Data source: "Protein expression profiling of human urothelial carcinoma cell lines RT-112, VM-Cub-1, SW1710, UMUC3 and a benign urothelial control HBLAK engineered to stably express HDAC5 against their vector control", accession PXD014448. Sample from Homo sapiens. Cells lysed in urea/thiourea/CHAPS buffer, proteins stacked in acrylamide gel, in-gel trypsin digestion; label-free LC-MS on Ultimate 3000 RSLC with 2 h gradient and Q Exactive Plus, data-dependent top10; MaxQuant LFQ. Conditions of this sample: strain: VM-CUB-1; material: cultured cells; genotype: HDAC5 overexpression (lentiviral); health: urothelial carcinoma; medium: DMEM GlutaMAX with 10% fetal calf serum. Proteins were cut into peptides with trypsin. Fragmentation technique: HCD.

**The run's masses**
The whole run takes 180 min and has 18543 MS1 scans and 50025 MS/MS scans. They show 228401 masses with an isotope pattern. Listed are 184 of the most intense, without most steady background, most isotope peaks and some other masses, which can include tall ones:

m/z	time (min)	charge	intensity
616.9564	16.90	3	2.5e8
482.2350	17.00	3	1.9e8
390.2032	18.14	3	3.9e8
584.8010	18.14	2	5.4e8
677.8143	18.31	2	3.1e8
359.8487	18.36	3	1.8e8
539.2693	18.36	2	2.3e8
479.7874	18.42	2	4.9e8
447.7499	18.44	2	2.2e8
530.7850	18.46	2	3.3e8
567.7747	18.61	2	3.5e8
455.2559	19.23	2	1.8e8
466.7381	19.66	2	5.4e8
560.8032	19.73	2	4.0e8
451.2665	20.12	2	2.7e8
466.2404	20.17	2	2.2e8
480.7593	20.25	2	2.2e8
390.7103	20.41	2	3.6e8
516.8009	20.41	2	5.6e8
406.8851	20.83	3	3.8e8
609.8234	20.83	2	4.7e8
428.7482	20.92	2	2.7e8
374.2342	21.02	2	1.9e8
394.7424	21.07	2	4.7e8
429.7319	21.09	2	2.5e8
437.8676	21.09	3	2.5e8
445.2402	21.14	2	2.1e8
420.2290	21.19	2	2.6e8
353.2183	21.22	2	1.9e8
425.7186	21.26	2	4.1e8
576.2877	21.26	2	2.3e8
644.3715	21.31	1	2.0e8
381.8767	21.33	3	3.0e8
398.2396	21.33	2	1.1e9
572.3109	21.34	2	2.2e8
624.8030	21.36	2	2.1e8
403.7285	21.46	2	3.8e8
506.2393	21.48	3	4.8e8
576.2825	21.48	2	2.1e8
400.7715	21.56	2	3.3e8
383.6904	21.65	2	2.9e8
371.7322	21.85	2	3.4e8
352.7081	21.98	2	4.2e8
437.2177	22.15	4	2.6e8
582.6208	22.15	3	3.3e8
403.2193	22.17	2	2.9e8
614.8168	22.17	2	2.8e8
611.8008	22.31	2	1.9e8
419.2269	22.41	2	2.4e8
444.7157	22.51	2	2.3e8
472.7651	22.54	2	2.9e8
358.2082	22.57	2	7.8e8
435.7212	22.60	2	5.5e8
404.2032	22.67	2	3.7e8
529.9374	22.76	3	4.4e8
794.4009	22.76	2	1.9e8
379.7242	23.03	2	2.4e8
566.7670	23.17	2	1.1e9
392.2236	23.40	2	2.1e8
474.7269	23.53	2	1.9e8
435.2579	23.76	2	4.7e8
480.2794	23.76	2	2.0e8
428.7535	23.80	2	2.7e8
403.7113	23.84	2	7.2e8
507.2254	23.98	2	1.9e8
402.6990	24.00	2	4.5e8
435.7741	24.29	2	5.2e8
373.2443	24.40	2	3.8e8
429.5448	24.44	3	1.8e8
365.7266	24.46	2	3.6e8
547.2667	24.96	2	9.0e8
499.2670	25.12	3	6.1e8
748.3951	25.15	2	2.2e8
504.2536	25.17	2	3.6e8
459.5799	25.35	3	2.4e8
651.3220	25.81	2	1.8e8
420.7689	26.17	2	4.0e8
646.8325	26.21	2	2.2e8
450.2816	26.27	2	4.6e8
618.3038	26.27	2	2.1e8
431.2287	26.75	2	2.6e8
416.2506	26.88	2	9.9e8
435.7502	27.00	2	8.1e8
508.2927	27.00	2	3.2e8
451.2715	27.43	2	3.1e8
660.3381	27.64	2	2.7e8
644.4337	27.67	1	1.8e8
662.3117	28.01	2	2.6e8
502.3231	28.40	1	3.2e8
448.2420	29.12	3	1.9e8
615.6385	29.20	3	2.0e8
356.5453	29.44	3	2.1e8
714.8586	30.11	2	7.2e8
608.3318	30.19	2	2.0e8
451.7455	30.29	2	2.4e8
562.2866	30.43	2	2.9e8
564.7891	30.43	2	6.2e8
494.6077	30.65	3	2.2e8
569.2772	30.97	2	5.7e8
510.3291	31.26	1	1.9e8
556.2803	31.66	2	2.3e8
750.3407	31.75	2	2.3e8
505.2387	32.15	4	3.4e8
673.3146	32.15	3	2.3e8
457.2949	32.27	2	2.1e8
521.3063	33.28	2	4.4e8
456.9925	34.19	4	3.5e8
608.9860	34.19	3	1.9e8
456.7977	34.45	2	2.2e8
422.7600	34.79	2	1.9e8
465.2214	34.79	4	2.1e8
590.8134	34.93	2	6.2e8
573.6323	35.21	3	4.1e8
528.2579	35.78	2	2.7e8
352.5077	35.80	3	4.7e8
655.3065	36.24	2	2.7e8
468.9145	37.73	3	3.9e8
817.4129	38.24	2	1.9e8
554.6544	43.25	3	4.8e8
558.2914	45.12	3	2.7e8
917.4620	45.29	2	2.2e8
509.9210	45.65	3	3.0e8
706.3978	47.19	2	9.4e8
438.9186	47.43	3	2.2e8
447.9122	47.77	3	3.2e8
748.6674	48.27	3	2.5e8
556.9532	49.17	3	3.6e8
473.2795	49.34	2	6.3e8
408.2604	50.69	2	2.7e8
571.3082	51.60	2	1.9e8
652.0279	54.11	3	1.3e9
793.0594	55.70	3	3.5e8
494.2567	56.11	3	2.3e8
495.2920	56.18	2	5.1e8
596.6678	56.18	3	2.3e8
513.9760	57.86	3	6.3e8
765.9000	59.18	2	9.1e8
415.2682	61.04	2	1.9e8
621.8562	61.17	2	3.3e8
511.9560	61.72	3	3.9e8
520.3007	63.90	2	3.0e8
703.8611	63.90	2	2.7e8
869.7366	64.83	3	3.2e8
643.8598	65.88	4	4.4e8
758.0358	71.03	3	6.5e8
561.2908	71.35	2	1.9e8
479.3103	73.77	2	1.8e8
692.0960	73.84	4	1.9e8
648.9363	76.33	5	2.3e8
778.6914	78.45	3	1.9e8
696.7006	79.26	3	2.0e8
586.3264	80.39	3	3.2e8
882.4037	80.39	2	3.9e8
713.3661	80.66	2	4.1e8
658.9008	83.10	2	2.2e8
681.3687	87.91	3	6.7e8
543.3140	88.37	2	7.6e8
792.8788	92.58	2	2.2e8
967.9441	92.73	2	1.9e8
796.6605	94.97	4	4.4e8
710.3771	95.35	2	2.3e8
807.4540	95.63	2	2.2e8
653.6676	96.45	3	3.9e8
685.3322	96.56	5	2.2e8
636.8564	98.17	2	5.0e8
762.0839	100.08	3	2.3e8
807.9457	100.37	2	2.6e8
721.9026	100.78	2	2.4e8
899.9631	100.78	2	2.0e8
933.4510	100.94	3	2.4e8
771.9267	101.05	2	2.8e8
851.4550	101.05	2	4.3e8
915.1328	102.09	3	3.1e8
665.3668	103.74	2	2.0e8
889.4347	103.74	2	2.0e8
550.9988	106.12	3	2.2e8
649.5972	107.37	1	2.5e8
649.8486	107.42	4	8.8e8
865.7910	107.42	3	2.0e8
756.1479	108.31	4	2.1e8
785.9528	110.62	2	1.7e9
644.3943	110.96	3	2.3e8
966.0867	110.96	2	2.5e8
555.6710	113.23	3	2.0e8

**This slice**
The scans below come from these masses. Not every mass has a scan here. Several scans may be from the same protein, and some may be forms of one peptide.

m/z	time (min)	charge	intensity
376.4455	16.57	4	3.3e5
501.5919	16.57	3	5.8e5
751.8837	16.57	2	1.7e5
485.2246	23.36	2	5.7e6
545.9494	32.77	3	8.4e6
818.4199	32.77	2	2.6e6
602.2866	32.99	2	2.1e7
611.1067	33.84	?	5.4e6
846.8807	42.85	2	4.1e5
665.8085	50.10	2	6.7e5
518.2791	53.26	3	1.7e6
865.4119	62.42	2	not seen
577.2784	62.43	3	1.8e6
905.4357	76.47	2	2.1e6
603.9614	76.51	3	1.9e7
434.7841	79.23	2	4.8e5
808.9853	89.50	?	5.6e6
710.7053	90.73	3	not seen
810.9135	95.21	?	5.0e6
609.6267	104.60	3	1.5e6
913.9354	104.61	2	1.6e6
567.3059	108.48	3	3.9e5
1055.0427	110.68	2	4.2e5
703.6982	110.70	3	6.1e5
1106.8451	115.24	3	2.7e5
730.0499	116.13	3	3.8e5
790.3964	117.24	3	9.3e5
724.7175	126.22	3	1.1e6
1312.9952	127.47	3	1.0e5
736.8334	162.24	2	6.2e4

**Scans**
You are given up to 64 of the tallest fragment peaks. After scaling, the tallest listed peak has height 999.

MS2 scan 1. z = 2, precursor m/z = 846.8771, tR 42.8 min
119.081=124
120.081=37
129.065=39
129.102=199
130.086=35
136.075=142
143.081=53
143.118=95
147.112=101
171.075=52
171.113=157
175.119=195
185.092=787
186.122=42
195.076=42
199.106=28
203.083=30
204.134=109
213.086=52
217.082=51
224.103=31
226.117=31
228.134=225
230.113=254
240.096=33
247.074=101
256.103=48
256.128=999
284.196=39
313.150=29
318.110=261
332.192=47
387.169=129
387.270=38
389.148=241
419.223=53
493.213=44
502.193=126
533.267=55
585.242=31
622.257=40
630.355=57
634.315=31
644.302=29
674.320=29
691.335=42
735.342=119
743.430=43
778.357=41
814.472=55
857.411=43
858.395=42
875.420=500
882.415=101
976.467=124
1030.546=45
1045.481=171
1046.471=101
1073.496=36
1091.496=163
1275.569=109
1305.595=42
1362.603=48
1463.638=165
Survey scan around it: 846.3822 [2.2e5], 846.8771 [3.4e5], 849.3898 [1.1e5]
Best candidate: TQTSTEYFLEAC[+57.0215]SR
Certainty: 99%
Peak identities:
Imm-F: 120.081
Imm-Y: 136.075
y1: 175.119
b2-NH3: 213.086
b2: 230.113
b3-H2O: 313.150
y4: 493.213
y5: 622.257
y6: 735.342
y7: 882.415
y8: 1045.481
y10: 1275.569
y11: 1362.603
y12: 1463.638

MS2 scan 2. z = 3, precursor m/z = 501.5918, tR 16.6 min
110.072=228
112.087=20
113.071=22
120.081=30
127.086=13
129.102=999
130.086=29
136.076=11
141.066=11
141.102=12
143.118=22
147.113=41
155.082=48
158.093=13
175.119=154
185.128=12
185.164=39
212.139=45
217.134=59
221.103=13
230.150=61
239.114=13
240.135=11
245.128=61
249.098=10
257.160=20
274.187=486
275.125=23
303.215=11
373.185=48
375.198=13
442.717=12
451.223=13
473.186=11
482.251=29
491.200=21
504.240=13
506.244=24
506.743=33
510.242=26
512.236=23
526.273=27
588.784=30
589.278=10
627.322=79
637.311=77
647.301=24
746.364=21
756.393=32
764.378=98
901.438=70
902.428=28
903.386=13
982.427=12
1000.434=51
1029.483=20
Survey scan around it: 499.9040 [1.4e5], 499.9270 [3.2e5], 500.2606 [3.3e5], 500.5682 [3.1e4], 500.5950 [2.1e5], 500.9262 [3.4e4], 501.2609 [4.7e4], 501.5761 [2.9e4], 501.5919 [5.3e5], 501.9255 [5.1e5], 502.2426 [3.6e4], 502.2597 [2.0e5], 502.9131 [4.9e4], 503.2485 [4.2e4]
Best candidate: TKPFQHHTHDVR
Certainty: 98%
Peak identities:
Imm-H: 110.072
Imm-R-NH3: 112.087
Imm-F: 120.081
y1-NH3: 158.093
y1: 175.119
b2-H2O: 212.139
PF-CO internal: 217.134
HT-H2O internal: 221.103
b2: 230.150
HT internal: 239.114
PF internal: 245.128
y2-NH3: 257.160
y2: 274.187
HH internal: 275.125
PFQ internal: 373.185
y7(2+): 451.223
HTHD internal: 491.200
y8-H2O(2+): 506.244
y8-NH3(2+): 506.743
PFQH internal: 510.242
y4: 526.273
y9(2+): 588.784
y5: 627.322
y10(2+): 637.311
PFQHH internal: 647.301
y6-H2O: 746.364
y6: 764.378
y7: 901.438

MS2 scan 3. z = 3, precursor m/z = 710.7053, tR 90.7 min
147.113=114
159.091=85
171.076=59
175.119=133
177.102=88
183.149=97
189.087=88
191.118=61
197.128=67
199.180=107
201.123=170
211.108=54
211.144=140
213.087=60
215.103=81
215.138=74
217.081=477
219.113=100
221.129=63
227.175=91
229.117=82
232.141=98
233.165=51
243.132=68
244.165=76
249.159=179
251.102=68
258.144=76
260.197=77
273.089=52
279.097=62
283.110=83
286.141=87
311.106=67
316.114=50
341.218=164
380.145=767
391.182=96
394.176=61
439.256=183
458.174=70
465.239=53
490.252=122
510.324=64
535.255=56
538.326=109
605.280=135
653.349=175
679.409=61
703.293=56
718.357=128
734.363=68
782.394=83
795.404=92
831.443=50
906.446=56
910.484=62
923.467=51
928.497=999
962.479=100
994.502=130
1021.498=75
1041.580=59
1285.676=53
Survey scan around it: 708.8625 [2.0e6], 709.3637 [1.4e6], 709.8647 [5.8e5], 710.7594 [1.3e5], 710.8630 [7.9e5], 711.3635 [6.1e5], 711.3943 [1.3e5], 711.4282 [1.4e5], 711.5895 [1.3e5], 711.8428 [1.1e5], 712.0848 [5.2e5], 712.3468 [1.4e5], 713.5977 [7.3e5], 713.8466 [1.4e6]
Best candidate: VEGGC[+57.0215]ITKLETFIQEHLR
Certainty: 60%
Peak identities:
y1: 175.119
a2: 201.123
b2-H2O: 211.108
b2: 229.117
a3: 258.144
b3: 286.141
y10: 1285.676

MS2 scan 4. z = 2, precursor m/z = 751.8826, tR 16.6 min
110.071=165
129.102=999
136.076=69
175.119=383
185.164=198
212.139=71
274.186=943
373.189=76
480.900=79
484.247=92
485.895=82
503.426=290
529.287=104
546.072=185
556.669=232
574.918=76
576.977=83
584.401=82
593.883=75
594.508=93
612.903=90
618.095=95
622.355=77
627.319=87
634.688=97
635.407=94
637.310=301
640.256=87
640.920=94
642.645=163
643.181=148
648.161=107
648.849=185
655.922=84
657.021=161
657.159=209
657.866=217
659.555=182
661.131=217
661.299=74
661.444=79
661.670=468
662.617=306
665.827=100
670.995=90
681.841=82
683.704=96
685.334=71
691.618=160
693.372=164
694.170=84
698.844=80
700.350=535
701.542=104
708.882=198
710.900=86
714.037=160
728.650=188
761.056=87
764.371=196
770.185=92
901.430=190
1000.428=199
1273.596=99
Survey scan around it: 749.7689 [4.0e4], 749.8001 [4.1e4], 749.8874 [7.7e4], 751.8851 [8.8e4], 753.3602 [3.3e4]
The same neutral mass as scan 2, at another charge and at about the same time. Recurring here: that scan's y1, y2, y5, y6, y7 and y10(2+).
Best candidate: TKPFQHHTHDVR
Certainty: 99%
Peak identities:
Imm-H: 110.071
y1: 175.119
b2-H2O: 212.139
y2: 274.186
y5: 627.319
y10(2+): 637.310
y6: 764.371
y7: 901.430
y10: 1273.596

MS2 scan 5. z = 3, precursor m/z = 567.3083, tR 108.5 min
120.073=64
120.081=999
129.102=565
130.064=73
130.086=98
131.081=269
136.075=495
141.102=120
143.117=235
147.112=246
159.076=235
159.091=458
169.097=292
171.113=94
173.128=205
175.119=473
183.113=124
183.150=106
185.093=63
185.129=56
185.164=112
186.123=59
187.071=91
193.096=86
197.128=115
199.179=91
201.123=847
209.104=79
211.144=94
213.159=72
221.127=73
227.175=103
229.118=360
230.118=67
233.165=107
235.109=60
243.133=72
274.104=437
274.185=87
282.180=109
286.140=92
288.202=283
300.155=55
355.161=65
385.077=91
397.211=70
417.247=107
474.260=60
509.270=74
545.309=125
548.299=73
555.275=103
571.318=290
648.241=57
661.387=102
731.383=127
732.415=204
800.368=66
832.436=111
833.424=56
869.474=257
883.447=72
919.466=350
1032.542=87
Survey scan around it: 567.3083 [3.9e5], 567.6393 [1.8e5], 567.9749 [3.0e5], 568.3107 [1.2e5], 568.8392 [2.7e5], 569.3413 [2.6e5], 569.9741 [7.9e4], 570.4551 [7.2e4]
Best candidate: SADLPAIISTWQELR
Certainty: 90%
Peak identities:
a2: 131.081
b2: 159.076
Imm-W: 159.091
y1: 175.119
b3: 274.104
LPA internal: 282.180
y2: 288.202
ADL internal: 300.155
ADLP internal: 397.211
y3: 417.247
y4: 545.309
b6: 555.275
y5: 731.383
y6: 832.436
y7: 919.466
y8: 1032.542

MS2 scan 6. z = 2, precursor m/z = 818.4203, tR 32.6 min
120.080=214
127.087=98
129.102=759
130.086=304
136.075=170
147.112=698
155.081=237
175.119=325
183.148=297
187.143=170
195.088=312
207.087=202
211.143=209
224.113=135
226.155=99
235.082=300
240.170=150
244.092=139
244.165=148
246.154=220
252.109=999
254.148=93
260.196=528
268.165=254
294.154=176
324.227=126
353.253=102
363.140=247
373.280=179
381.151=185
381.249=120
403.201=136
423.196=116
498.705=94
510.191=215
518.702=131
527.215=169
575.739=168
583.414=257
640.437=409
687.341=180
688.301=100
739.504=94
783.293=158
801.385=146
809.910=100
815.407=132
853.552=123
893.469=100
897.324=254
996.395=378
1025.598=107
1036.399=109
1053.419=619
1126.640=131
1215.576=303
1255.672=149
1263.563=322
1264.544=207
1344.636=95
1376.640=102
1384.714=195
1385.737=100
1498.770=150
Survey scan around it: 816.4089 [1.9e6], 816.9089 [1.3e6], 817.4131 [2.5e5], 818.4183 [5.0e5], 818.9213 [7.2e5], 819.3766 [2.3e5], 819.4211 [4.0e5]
Best candidate: HNEETGDNVGPLIIK
Certainty: 99%
Peak identities:
GP-CO internal: 127.087
y1-H2O: 129.102
y1-NH3: 130.086
y1: 147.112
GP internal: 155.081
PL-CO internal: 183.148
PL internal: 211.143
a2: 224.113
b2-NH3: 235.082
NE internal: 244.092
b2: 252.109
VGP internal: 254.148
y2: 260.196
GPL internal: 268.165
PLI internal: 324.227
b3-H2O: 363.140
y3: 373.280
b3: 381.151
GPLI internal: 381.249
b9(2+): 498.705
b4: 510.191
b10-NH3(2+): 518.702
b10(2+): 527.215
b11(2+): 575.739
y5: 583.414
y6: 640.437
y7: 739.504
b7: 783.293
precursor-NH3(2+): 809.910
y8: 853.552
b8: 897.324
b9: 996.395
y10: 1025.598
b10-NH3: 1036.399
b10: 1053.419
y11: 1126.640
y12: 1255.672
b12: 1263.563
b13: 1376.640
y13: 1384.714
y14: 1498.770

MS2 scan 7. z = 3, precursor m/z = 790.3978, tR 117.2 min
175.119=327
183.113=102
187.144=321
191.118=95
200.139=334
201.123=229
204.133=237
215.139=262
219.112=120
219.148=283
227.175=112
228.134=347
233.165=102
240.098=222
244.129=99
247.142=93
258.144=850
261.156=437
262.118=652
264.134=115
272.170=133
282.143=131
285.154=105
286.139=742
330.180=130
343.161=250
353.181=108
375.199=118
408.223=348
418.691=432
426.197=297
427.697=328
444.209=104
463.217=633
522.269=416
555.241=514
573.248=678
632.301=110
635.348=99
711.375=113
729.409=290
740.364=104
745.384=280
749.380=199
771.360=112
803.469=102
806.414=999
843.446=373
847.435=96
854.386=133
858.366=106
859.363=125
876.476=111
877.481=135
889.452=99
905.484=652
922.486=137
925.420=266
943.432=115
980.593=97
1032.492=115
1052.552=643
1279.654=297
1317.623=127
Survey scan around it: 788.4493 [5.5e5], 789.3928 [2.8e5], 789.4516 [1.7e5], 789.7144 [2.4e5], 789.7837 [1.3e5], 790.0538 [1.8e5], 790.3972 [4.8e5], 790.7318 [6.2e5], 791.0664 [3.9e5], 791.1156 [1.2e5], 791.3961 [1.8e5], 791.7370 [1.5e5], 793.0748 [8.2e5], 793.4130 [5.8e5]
Best candidate: [+57.0215]-VEGTEPTTAFNLFVGNLNFNK
Certainty: 70%
Peak identities:
AF-CO internal: 191.118
NL-CO internal: 200.139
AF internal: 219.112
FV-CO internal: 219.148
NL internal: 228.134
y2-NH3: 244.129
FV internal: 247.142
a2: 258.144
y2: 261.156
FN internal: 262.118
GNL internal: 285.154
b2: 286.139
b3: 343.161
y6(2+): 375.199
y3: 408.223
b4-H2O: 426.197
b4: 444.209
y4: 522.269
b5-H2O: 555.241
b5: 573.248
PTTAFN internal: 632.301
y5: 635.348
y6: 749.380
b7: 771.360
y7: 806.414
b8-H2O: 854.386
y8: 905.484
b9-H2O: 925.420
b9: 943.432
y9: 1052.552
y11: 1279.654
b12: 1317.623

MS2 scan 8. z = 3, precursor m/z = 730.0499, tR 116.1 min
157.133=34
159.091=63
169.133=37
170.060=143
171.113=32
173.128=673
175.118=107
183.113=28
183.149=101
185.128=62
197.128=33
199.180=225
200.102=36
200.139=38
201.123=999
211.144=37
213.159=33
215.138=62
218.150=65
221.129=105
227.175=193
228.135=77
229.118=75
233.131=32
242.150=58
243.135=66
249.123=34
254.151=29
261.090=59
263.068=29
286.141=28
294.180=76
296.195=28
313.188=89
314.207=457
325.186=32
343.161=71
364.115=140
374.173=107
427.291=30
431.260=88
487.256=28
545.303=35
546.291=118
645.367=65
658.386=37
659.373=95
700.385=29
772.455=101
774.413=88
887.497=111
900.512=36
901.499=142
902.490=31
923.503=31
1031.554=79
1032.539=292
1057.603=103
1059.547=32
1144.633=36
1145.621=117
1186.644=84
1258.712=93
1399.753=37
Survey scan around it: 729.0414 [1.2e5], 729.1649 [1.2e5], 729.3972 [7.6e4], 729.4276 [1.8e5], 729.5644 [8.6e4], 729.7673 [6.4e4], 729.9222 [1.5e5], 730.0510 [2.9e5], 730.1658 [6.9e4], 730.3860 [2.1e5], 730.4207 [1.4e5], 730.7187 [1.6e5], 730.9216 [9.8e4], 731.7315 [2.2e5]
Best candidate: TDM[+15.9949]IQALGGVEGILEHTLFK
Certainty: 90%
Peak identities:
y2: 294.180
b3: 364.115
y5: 645.367
y13(2+): 700.385
y6: 774.413
y7: 887.497
y9: 1057.603
y10: 1186.644
y13: 1399.753

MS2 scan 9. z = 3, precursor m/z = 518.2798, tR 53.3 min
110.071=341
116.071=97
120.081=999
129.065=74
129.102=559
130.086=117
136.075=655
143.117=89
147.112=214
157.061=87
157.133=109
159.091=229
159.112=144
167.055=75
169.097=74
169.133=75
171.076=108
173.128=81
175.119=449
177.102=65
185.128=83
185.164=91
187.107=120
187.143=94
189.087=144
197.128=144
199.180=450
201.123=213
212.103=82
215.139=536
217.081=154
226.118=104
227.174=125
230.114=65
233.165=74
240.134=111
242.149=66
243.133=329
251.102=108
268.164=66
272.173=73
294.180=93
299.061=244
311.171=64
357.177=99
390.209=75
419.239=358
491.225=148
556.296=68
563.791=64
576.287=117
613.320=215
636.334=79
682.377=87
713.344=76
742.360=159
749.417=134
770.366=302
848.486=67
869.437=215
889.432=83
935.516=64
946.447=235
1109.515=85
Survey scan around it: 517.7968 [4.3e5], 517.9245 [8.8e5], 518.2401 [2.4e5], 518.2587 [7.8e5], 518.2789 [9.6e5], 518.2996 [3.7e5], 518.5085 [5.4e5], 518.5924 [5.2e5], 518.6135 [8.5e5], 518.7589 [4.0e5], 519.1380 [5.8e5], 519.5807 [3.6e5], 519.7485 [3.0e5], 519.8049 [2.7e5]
Best candidate: LEIAGTVVGHWAGSR
Certainty: 99%
Peak identities:
Imm-H: 110.071
Imm-W: 159.091
y1: 175.119
AGT-H2O internal: 212.103
a2: 215.139
AGT internal: 230.114
IAG internal: 242.149
b2: 243.133
y6(2+): 357.177
y4: 390.209
y11(2+): 563.791
y5: 576.287
y6: 713.344
y7: 770.366
y8: 869.437
Probably mixed in: ILTDYGFEGHPFR/3 at m/z 517.92, with b2 227.174, y3 419.239, y4 556.296, y5 613.320, y6 742.360, y7 889.432, y8 946.447, y9 1109.515

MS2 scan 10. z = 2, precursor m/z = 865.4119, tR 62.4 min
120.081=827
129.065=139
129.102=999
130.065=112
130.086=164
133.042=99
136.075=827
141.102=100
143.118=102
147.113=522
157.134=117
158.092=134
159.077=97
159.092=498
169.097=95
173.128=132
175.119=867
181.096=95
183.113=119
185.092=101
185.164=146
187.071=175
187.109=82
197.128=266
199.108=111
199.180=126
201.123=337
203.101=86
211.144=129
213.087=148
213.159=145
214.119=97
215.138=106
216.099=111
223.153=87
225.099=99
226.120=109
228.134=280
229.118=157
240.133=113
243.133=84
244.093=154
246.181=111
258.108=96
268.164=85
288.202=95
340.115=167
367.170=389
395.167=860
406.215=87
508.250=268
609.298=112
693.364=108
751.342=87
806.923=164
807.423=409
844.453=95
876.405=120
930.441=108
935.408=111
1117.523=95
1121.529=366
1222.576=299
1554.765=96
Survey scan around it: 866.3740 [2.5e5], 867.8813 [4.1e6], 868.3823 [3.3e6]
Best candidate: DAAHITPDNFELC[+57.0215]VK
Certainty: 99%
Peak identities:
Imm-F: 120.081
y1-H2O: 129.102
y1-NH3: 130.086
Imm-C(cam): 133.042
y1: 147.113
a2: 159.077
b2: 187.071
y2: 246.181
b3: 258.108
a4: 367.170
b4: 395.167
y3: 406.215
b5: 508.250
b6: 609.298
y9: 1121.529
y10: 1222.576

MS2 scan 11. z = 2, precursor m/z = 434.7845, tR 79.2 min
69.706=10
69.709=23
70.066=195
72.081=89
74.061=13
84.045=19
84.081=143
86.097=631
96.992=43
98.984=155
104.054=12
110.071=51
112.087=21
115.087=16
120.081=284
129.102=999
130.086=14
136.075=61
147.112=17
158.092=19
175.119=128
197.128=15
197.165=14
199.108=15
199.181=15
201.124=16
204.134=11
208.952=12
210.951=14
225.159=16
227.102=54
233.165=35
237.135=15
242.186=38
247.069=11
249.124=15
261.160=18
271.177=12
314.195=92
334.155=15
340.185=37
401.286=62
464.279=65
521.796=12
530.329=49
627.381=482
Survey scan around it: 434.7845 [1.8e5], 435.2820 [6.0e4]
Best candidate: KLPIELR
Certainty: 80%
Peak identities:
Imm-P: 70.066
Imm-E-H2O: 84.045
Imm-K-NH3: 84.081
Imm-L/I: 86.097
Imm-R-NH3: 112.087
y1-NH3: 158.092
y1: 175.119
b2-NH3: 225.159
b2: 242.186
y2-NH3: 271.177
y5(2+): 314.195
PIE internal: 340.185
y4: 530.329
y5: 627.381

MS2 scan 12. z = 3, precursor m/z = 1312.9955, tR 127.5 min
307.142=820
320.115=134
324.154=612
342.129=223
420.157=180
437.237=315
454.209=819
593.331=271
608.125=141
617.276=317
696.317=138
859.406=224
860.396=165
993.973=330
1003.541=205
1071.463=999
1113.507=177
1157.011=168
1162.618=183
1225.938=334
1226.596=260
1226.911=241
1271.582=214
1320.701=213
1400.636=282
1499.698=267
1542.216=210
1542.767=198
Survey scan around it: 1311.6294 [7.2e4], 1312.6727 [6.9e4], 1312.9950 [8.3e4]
Best candidate: FIPPEIGVLQSLQYFSITC[+57.0215]NKVESLPDELYFC[+57.0215]K via the M+2 peak
Certainty: 75%
Could also be: FIPPEIGVLQSLQYFSITC[+57.0215]N[+0.9840]KVESLPDELYFC[+57.0215]K via the M+1 peak - 10%
A deamidated peptide is hard to tell from a heavier isotope of the unmodified one.
Peak identities, taking the likeliest candidate:
y2: 307.142
PPE internal: 324.154
PDE internal: 342.129
IPPE internal: 437.237
y3: 454.209
PPEIGV internal: 593.331
y4: 617.276
y6: 859.406
y8: 1071.463
y10: 1271.582
y11: 1400.636
y12: 1499.698

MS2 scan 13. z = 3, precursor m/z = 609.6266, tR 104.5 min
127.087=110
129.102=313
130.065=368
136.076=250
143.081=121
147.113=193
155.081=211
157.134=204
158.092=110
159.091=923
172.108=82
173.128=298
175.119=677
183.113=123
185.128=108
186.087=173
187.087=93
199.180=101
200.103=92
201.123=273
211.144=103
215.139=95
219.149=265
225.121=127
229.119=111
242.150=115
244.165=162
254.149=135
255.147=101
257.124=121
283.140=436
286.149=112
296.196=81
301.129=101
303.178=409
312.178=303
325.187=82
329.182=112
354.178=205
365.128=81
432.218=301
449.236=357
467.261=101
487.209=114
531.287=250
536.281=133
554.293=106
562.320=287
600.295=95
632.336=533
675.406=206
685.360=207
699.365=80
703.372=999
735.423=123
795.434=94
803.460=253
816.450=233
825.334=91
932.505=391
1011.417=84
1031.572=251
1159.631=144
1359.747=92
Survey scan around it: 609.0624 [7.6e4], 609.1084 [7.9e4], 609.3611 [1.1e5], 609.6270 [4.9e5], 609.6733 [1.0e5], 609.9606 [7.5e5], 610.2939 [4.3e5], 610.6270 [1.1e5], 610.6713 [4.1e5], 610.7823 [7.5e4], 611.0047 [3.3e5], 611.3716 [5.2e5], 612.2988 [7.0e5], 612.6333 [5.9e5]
Best candidate: AAFGC[+57.0215]FGNWLATVEQR
Certainty: 99%
Peak identities:
b2: 143.081
y1-NH3: 158.092
Imm-W: 159.091
y1: 175.119
y2-NH3: 286.149
y2: 303.178
FGC[+57.0215] internal: 365.128
y3: 432.218
y4: 531.287
y5: 632.336
y6-H2O: 685.360
y6: 703.372
y7: 816.450
b8: 825.334
b9: 1011.417

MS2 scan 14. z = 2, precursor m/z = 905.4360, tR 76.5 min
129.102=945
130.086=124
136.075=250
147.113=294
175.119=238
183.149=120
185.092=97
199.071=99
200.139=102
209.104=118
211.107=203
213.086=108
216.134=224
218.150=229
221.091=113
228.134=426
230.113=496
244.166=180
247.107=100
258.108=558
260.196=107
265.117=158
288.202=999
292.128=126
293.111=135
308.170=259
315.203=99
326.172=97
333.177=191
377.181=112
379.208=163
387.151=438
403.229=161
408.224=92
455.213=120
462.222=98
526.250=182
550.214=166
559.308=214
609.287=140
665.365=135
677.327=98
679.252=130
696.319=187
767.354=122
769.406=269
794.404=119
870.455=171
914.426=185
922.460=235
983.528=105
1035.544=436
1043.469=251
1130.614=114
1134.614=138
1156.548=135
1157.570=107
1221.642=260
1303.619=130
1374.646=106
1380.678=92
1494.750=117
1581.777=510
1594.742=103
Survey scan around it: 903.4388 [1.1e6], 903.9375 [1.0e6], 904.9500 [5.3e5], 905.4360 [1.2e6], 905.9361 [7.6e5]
Best candidate: SKGYAFIEFASFEDAK
Certainty: 99%
Peak identities:
y1-H2O: 129.102
y1-NH3: 130.086
Imm-Y: 136.075
y1: 147.113
y2-H2O: 200.139
b2: 216.134
y2: 218.150
GYA internal: 292.128
y3: 333.177
y4: 462.222
y5: 609.287
y6: 696.319
y7: 767.354
y8: 914.426
y9: 1043.469
y10: 1156.548
y11: 1303.619
y12: 1374.646
y14: 1594.742

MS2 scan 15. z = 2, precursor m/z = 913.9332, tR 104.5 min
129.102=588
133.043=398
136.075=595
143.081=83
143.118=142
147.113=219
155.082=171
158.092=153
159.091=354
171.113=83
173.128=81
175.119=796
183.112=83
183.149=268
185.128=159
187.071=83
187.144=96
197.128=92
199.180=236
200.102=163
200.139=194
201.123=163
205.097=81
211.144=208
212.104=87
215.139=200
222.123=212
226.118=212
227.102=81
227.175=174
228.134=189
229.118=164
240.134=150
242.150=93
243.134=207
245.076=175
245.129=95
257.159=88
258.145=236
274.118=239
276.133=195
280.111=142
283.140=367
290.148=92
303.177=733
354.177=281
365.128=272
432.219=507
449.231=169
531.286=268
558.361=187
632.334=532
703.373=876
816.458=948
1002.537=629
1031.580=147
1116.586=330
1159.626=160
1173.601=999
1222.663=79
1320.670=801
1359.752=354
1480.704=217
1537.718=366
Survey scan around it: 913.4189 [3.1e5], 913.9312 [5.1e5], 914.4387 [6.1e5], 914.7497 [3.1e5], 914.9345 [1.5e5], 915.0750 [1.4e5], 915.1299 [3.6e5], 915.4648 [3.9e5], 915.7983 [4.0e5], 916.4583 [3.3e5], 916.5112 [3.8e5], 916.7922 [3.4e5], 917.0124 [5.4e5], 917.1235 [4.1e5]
The same neutral mass as scan 13, at another charge and at about the same time. The peaks in common include that scan's b2, y1, y2, y3, y4, y5, y6 and y7.
Best candidate: AAFGC[+57.0215]FGNWLATVEQR
Certainty: 99%
Peak identities:
Imm-C(cam): 133.043
b2: 143.081
y1-NH3: 158.092
Imm-W: 159.091
TV-CO internal: 173.128
y1: 175.119
TV-H2O internal: 183.112
LA internal: 185.128
TV internal: 201.123
FG internal: 205.097
VE internal: 229.118
AFG internal: 276.133
b3: 290.148
y2: 303.177
FGC[+57.0215] internal: 365.128
y3: 432.219
y4: 531.286
y5: 632.334
y6: 703.373
y7: 816.458
y8: 1002.537
y9: 1116.586
y10: 1173.601
y11: 1320.670
y12: 1480.704
y13: 1537.718

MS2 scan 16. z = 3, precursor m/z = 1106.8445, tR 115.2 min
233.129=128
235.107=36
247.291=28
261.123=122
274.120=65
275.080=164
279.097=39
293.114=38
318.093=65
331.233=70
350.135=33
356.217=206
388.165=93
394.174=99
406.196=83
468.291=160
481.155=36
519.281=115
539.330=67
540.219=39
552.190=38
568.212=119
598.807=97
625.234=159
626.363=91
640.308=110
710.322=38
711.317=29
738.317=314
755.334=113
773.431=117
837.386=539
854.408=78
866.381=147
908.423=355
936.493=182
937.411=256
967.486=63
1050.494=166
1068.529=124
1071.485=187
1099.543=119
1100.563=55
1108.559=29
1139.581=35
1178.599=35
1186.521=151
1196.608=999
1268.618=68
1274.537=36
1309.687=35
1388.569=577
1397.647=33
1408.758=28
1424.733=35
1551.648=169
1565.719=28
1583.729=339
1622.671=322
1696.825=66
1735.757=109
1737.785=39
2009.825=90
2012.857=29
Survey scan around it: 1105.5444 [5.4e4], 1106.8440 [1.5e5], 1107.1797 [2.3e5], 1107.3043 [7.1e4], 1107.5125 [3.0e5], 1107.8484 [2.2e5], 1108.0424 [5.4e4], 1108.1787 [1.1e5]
Best candidate: no peptide assigned

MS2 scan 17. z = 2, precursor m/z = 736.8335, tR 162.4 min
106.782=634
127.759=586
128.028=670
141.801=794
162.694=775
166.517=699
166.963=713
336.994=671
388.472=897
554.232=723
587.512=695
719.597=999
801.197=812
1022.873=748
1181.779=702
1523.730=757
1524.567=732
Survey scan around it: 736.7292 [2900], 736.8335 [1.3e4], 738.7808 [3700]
Best candidate: DFQYEAMQERR
Certainty: 60%
Peak identities:
b4: 554.232

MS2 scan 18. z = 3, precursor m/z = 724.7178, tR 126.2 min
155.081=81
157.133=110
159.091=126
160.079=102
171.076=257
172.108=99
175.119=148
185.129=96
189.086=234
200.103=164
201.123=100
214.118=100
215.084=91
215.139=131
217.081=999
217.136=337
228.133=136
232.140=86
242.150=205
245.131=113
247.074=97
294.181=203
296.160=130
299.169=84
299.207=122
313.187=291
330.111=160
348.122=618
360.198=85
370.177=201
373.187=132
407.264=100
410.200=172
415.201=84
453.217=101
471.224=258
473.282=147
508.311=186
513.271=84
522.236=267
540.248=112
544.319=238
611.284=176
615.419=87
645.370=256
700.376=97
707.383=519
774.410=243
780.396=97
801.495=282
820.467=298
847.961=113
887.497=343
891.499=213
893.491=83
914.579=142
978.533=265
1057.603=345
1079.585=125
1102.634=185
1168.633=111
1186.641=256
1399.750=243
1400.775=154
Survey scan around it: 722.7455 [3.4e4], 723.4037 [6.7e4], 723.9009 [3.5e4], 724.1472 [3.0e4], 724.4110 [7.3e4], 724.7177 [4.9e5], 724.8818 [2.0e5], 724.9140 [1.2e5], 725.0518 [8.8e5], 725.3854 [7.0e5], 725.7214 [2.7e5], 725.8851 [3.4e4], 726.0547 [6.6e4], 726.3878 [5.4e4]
Against scan 8, the neutral mass is about 16.00 Da lighter. Shared peaks include that scan's y2, y5, y6, y7, y9, y10, y13 and y13(2+). Moved by the same mass: scan 8's b3 to 348.122.
Best candidate: TDMIQALGGVEGILEHTLFK
Certainty: 99%
Peak identities:
a2: 189.086
GGV internal: 214.118
b2: 217.081
LGG internal: 228.133
ALG internal: 242.150
y2: 294.181
ALGG internal: 299.169
IQA internal: 313.187
b3-H2O: 330.111
b3: 348.122
MIQ internal: 373.187
y3: 407.264
y4: 508.311
y5: 645.370
y13(2+): 700.376
y6: 774.410
y16-NH3(2+): 847.961
y7: 887.497
y18(2+): 978.533
y9: 1057.603
y10-H2O: 1168.633
y10: 1186.641
y13: 1399.750

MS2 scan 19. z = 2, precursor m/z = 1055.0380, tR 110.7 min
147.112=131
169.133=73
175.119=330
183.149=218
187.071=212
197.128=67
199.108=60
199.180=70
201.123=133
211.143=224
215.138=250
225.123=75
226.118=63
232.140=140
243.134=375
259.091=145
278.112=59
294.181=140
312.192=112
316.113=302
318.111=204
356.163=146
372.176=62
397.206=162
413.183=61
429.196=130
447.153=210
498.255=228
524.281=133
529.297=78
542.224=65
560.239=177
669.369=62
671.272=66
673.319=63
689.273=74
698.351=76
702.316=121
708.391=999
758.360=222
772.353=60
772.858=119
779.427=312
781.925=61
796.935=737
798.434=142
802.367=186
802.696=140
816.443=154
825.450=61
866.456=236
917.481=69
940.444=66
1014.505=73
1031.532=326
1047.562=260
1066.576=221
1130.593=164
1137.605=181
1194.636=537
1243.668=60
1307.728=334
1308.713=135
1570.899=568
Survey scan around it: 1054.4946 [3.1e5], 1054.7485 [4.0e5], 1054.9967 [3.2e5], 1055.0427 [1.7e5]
Best candidate: ELMGEEILGASLSAPLTSYK
Certainty: 99%
Peak identities:
y1: 147.112
PL-CO internal: 183.149
GE internal: 187.071
SL internal: 201.123
PL internal: 211.143
a2: 215.138
b2-H2O: 225.123
b2: 243.134
EE internal: 259.091
PLT-H2O internal: 294.181
PLT internal: 312.192
GEE internal: 316.113
MGE internal: 318.111
b3-H2O: 356.163
EEI internal: 372.176
y3: 397.206
b4-H2O: 413.183
GEEI internal: 429.196
MGEE internal: 447.153
y4: 498.255
b5-H2O: 542.224
b5: 560.239
b6-H2O: 671.272
b6: 689.273
y6: 708.391
y7: 779.427
b7: 802.367
y8: 866.456
y10: 1066.576
y11: 1137.605
y12: 1194.636
y13: 1307.728

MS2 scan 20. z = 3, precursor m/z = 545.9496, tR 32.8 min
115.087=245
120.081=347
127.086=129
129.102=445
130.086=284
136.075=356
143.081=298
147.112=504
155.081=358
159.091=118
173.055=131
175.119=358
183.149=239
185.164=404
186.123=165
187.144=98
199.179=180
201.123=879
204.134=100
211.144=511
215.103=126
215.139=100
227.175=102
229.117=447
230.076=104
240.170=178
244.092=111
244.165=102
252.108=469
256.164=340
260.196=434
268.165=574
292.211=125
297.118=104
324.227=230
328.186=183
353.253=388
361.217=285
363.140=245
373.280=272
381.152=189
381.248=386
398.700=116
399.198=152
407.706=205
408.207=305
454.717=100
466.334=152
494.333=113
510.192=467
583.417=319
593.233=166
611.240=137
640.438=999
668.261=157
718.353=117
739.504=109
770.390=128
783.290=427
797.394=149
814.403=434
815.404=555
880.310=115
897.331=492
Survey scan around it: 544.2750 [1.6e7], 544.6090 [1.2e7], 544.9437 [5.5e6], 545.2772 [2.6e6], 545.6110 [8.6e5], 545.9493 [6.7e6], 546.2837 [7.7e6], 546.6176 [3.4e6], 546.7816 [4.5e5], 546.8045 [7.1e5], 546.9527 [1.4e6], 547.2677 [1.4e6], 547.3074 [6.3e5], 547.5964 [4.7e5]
Same neutral mass as scan 6, in a different charge state and at about the same time. Recurring here: scan 6's b7, b8, y1, y2, y3, y5, y6 and y7.
Best candidate: HNEETGDNVGPLIIK
Certainty: 99%
Peak identities:
y1-H2O: 129.102
y1-NH3: 130.086
y1: 147.112
y3(2+): 187.144
b2: 252.108
y2: 260.196
GPL internal: 268.165
y5(2+): 292.211
b5-H2O(2+): 297.118
PLI internal: 324.227
b3-H2O: 363.140
y3: 373.280
b3: 381.152
GPLI internal: 381.248
b4: 510.192
y5: 583.417
b5-H2O: 593.233
b5: 611.240
y6: 640.438
b6: 668.261
y7: 739.504
b7: 783.290
b8-NH3: 880.310
b8: 897.331

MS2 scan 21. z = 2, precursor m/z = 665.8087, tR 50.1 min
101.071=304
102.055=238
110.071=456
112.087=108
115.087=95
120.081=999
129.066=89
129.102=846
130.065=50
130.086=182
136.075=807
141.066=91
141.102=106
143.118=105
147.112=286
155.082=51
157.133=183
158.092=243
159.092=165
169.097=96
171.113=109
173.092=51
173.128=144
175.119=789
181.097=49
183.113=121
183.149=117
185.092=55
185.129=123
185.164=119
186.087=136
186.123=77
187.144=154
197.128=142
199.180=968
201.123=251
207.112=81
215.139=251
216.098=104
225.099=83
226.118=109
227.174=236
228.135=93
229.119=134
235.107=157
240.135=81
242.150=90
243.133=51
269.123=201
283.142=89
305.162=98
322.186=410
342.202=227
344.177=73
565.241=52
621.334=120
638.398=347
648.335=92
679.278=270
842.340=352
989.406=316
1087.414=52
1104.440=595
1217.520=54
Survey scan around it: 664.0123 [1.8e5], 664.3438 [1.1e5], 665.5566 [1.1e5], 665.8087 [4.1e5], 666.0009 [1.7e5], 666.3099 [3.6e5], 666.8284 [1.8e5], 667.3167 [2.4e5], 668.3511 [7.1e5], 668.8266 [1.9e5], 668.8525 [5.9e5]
Best candidate: LLDFYNC[+57.0215]TER
Certainty: 99%
Peak identities:
Imm-E: 102.055
Imm-R-NH3: 112.087
Imm-F: 120.081
Imm-Y: 136.075
y1-NH3: 158.092
y1: 175.119
a2: 199.180
LD-CO internal: 201.123
b2: 227.174
LD internal: 229.119
b3: 342.202
y4: 565.241
y5: 679.278
y6: 842.340
y7: 989.406
y8-NH3: 1087.414
y8: 1104.440
y9: 1217.520

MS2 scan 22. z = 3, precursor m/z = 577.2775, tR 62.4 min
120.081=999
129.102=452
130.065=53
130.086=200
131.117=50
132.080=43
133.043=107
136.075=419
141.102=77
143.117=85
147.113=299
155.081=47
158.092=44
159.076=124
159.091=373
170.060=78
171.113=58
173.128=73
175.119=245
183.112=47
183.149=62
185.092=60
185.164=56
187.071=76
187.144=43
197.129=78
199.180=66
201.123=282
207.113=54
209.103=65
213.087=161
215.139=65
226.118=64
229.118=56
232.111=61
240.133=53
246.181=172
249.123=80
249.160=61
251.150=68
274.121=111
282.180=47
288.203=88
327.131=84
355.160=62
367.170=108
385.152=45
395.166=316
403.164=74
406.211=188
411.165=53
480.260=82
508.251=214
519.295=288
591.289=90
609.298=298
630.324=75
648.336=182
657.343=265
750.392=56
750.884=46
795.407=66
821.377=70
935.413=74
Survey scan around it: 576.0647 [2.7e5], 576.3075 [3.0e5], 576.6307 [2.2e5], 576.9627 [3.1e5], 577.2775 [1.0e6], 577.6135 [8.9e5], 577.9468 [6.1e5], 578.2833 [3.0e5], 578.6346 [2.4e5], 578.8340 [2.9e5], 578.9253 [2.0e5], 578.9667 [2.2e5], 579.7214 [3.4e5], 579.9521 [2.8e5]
Same neutral mass as scan 10, in a different charge state and at about the same time. Shared peaks include that scan's b2, b4, b5, b6, y1, y2 and y3.
Best candidate: DAAHITPDNFELC[+57.0215]VK
Certainty: 99%
Peak identities:
Imm-F: 120.081
y1-H2O: 129.102
y1-NH3: 130.086
Imm-C(cam): 133.043
y1: 147.113
a2: 159.076
PD-CO internal: 185.092
b2: 187.071
IT-CO internal: 187.144
IT-H2O internal: 197.129
AH internal: 209.103
PD internal: 213.087
IT internal: 215.139
y2: 246.181
HI internal: 251.150
LC[+57.0215] internal: 274.121
PDN internal: 327.131
a4: 367.170
ELC[+57.0215]-H2O internal: 385.152
b4: 395.166
ELC[+57.0215] internal: 403.164
y3: 406.211
b5: 508.251
y4: 519.295
b6-H2O: 591.289
b6: 609.298
y5-H2O: 630.324
y5: 648.336
y6: 795.407
b8: 821.377
b9: 935.413

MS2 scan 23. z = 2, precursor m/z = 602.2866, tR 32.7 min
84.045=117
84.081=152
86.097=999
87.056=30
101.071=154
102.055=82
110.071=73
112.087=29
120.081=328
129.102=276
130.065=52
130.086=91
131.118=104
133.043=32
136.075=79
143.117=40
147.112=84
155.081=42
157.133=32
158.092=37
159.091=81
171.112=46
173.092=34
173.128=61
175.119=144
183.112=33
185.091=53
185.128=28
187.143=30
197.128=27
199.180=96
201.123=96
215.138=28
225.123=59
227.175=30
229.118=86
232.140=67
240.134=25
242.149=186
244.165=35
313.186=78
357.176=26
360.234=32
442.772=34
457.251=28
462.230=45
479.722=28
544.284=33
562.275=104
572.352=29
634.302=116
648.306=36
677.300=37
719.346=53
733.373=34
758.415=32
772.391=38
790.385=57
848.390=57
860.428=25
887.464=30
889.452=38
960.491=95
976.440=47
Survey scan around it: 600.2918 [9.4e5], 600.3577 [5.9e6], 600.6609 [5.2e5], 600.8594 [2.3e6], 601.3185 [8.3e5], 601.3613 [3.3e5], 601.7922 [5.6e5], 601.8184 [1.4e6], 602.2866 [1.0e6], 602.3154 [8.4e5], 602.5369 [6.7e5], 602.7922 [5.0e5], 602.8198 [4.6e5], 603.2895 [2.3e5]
Best candidate: GADLGARDSEGR
Certainty: 98%
Peak identities:
Imm-E-H2O: 84.045
Imm-L/I: 86.097
a2: 101.071
Imm-E: 102.055
Imm-R-NH3: 112.087
y1-NH3: 158.092
y1: 175.119
y2: 232.140
LGA internal: 242.149
b4: 357.176
y6: 719.346
y7: 790.385
y9: 960.491

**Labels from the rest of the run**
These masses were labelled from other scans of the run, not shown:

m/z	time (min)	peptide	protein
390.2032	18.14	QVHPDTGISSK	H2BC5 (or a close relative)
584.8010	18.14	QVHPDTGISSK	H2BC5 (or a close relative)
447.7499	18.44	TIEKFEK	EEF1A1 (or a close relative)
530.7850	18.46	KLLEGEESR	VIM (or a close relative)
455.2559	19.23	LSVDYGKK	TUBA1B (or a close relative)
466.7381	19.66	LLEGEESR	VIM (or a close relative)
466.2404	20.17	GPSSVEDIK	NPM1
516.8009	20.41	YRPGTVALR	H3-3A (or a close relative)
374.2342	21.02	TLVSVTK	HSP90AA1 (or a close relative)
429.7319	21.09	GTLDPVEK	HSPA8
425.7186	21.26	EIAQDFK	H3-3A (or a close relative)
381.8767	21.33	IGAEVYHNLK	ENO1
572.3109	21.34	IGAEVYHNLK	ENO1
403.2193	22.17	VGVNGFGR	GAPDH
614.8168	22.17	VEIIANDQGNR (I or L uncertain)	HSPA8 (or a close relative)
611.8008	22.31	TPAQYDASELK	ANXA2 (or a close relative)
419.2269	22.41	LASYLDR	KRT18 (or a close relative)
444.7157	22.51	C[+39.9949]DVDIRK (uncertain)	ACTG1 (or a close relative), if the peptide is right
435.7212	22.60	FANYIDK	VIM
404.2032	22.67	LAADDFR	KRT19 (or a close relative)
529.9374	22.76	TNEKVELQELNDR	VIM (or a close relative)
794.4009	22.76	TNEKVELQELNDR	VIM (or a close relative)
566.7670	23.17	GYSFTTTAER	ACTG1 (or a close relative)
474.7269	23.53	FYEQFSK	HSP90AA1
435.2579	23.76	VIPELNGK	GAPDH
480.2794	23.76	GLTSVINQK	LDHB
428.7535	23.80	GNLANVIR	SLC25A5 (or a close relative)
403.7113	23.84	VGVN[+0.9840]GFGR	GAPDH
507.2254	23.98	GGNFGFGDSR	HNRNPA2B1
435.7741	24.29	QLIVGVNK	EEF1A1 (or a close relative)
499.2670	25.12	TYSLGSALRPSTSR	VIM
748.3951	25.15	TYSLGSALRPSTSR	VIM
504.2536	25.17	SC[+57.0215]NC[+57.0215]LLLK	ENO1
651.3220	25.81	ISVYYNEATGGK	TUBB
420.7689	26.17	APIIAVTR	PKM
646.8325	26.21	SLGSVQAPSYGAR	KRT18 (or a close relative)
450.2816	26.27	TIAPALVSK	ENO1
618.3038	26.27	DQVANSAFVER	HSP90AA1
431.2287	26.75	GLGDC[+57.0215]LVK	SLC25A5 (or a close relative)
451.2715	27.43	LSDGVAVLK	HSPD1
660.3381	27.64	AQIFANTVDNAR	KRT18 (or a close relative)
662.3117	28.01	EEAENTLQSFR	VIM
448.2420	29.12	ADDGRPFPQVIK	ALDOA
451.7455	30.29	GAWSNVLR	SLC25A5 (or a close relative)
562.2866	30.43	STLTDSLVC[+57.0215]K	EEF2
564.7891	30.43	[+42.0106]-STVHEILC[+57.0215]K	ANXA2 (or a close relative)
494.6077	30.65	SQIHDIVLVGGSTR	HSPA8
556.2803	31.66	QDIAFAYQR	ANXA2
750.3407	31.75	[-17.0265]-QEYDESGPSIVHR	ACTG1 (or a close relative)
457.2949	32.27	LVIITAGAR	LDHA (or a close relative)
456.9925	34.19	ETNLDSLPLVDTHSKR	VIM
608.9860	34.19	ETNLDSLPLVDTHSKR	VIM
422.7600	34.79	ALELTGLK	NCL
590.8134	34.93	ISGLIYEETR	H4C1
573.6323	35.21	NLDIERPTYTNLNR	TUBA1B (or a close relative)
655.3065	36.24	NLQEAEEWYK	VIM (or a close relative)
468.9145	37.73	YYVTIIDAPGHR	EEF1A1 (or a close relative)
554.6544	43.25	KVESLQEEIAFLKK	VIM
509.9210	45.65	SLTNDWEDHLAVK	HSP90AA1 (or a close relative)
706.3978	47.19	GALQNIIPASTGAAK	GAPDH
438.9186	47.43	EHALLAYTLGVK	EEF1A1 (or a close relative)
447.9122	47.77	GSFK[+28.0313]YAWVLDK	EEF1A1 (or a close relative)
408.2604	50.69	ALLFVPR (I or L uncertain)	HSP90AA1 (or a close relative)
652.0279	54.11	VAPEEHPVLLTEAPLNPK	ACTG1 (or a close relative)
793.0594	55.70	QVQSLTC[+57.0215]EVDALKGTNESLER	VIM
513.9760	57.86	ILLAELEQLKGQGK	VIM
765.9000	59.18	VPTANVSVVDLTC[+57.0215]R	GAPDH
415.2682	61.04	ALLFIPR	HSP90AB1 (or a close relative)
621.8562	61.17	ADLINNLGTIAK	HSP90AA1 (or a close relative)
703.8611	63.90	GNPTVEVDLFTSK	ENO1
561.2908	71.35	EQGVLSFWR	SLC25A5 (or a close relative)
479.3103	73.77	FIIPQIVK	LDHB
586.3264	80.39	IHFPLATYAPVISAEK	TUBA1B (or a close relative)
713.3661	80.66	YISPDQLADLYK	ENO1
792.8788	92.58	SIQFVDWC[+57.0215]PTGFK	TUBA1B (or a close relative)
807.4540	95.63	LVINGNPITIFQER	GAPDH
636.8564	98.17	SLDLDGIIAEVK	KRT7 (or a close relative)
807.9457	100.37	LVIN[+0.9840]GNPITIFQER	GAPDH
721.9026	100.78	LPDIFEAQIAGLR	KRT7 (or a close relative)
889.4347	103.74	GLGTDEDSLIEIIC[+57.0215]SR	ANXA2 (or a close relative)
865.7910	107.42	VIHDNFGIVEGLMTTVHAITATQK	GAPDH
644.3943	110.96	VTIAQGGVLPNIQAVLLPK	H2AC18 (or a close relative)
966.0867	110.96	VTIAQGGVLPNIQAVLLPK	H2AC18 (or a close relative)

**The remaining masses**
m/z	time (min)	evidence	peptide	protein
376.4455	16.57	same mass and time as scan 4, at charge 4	TKPFQHHTHDVR	UTP4
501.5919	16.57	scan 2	TKPFQHHTHDVR	UTP4
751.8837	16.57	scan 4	TKPFQHHTHDVR	UTP4
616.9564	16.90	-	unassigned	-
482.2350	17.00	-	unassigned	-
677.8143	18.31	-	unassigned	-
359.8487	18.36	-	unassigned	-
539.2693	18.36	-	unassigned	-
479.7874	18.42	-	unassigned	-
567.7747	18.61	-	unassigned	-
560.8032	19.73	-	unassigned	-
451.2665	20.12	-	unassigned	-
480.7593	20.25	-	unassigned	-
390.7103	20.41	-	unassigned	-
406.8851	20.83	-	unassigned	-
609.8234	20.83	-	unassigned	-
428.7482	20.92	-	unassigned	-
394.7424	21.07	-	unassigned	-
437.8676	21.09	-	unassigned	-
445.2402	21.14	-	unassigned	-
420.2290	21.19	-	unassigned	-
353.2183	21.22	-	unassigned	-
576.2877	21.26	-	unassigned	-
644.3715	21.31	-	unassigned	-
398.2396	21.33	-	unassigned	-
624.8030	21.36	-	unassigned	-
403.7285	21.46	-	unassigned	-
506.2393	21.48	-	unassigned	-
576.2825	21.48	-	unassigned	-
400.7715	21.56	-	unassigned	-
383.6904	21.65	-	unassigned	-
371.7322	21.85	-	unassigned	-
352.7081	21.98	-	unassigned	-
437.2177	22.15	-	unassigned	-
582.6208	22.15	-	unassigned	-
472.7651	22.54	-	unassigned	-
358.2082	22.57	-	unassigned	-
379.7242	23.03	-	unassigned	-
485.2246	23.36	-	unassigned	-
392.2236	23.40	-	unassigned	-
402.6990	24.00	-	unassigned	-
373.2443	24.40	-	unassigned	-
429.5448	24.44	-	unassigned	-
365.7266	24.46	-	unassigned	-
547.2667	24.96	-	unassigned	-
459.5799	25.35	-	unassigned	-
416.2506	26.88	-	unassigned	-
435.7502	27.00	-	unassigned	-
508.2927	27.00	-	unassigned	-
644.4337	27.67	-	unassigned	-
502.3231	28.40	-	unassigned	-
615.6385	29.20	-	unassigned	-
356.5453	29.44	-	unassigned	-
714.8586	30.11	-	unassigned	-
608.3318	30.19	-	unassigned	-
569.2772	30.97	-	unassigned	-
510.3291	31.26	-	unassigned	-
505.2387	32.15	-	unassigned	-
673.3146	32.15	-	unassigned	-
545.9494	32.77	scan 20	HNEETGDNVGPLIIK	CISD1
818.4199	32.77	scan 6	HNEETGDNVGPLIIK	CISD1
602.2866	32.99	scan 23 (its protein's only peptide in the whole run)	GADLGARDSEGR	ACAP1 (rests on one peptide)
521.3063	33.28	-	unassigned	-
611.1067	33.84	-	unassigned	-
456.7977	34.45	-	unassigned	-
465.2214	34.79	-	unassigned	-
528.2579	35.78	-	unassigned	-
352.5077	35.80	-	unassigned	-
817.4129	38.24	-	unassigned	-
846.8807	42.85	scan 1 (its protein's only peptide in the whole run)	TQTSTEYFLEAC[+57.0215]SR	PLEK2 (rests on one peptide)
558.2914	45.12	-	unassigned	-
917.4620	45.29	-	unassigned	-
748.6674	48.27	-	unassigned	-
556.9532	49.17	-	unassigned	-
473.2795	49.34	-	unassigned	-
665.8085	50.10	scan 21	LLDFYNC[+57.0215]TER	DNMBP
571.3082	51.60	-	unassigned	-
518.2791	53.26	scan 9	LEIAGTVVGHWAGSR	FAM120A
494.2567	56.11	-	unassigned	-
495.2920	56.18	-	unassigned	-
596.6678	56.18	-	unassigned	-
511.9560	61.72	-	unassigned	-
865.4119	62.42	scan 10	DAAHITPDNFELC[+57.0215]VK	GBF1
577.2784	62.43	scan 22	DAAHITPDNFELC[+57.0215]VK	GBF1
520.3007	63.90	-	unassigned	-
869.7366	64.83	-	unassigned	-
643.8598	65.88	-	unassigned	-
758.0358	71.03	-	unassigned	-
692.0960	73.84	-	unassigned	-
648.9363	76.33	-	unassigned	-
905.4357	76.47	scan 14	SKGYAFIEFASFEDAK	NCL
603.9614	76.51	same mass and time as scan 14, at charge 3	SKGYAFIEFASFEDAK	NCL
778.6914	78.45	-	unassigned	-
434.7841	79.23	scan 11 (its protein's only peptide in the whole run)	KLPIELR (uncertain)	PHOSPHO2, if the peptide is right (rests on one peptide)
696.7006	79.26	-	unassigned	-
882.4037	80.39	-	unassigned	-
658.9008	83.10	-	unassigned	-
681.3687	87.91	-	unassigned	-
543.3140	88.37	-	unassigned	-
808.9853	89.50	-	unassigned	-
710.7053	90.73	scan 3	VEGGC[+57.0215]ITKLETFIQEHLR (uncertain)	CD151, if the peptide is right
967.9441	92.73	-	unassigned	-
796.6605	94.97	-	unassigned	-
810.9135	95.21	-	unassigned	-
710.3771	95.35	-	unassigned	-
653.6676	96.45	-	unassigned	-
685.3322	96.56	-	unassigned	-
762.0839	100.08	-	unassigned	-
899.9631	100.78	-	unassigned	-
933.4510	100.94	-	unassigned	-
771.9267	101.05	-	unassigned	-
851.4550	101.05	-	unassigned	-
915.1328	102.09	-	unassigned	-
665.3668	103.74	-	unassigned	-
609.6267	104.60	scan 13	AAFGC[+57.0215]FGNWLATVEQR	WDR75
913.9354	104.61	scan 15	AAFGC[+57.0215]FGNWLATVEQR	WDR75
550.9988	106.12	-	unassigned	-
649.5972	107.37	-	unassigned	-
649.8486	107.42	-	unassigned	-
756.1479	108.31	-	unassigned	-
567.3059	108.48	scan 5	SADLPAIISTWQELR	SARS2
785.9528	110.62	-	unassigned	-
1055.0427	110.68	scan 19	ELMGEEILGASLSAPLTSYK	LARS1
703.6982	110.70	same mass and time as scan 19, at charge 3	ELMGEEILGASLSAPLTSYK	LARS1
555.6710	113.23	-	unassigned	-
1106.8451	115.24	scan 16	unassigned	-
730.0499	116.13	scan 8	TDM[+15.9949]IQALGGVEGILEHTLFK	PRPF8
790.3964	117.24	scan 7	[+57.0215]-VEGTEPTTAFNLFVGNLNFNK (uncertain)	NCL, if the peptide is right
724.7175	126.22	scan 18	TDMIQALGGVEGILEHTLFK	PRPF8
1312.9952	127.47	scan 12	FIPPEIGVLQSLQYFSITC[+57.0215]NKVESLPDELYFC[+57.0215]K via the M+2 peak (uncertain)	LRRC8C
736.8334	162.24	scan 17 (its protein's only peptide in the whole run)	DFQYEAMQERR (uncertain)	TFIP11, if the peptide is right (rests on one peptide)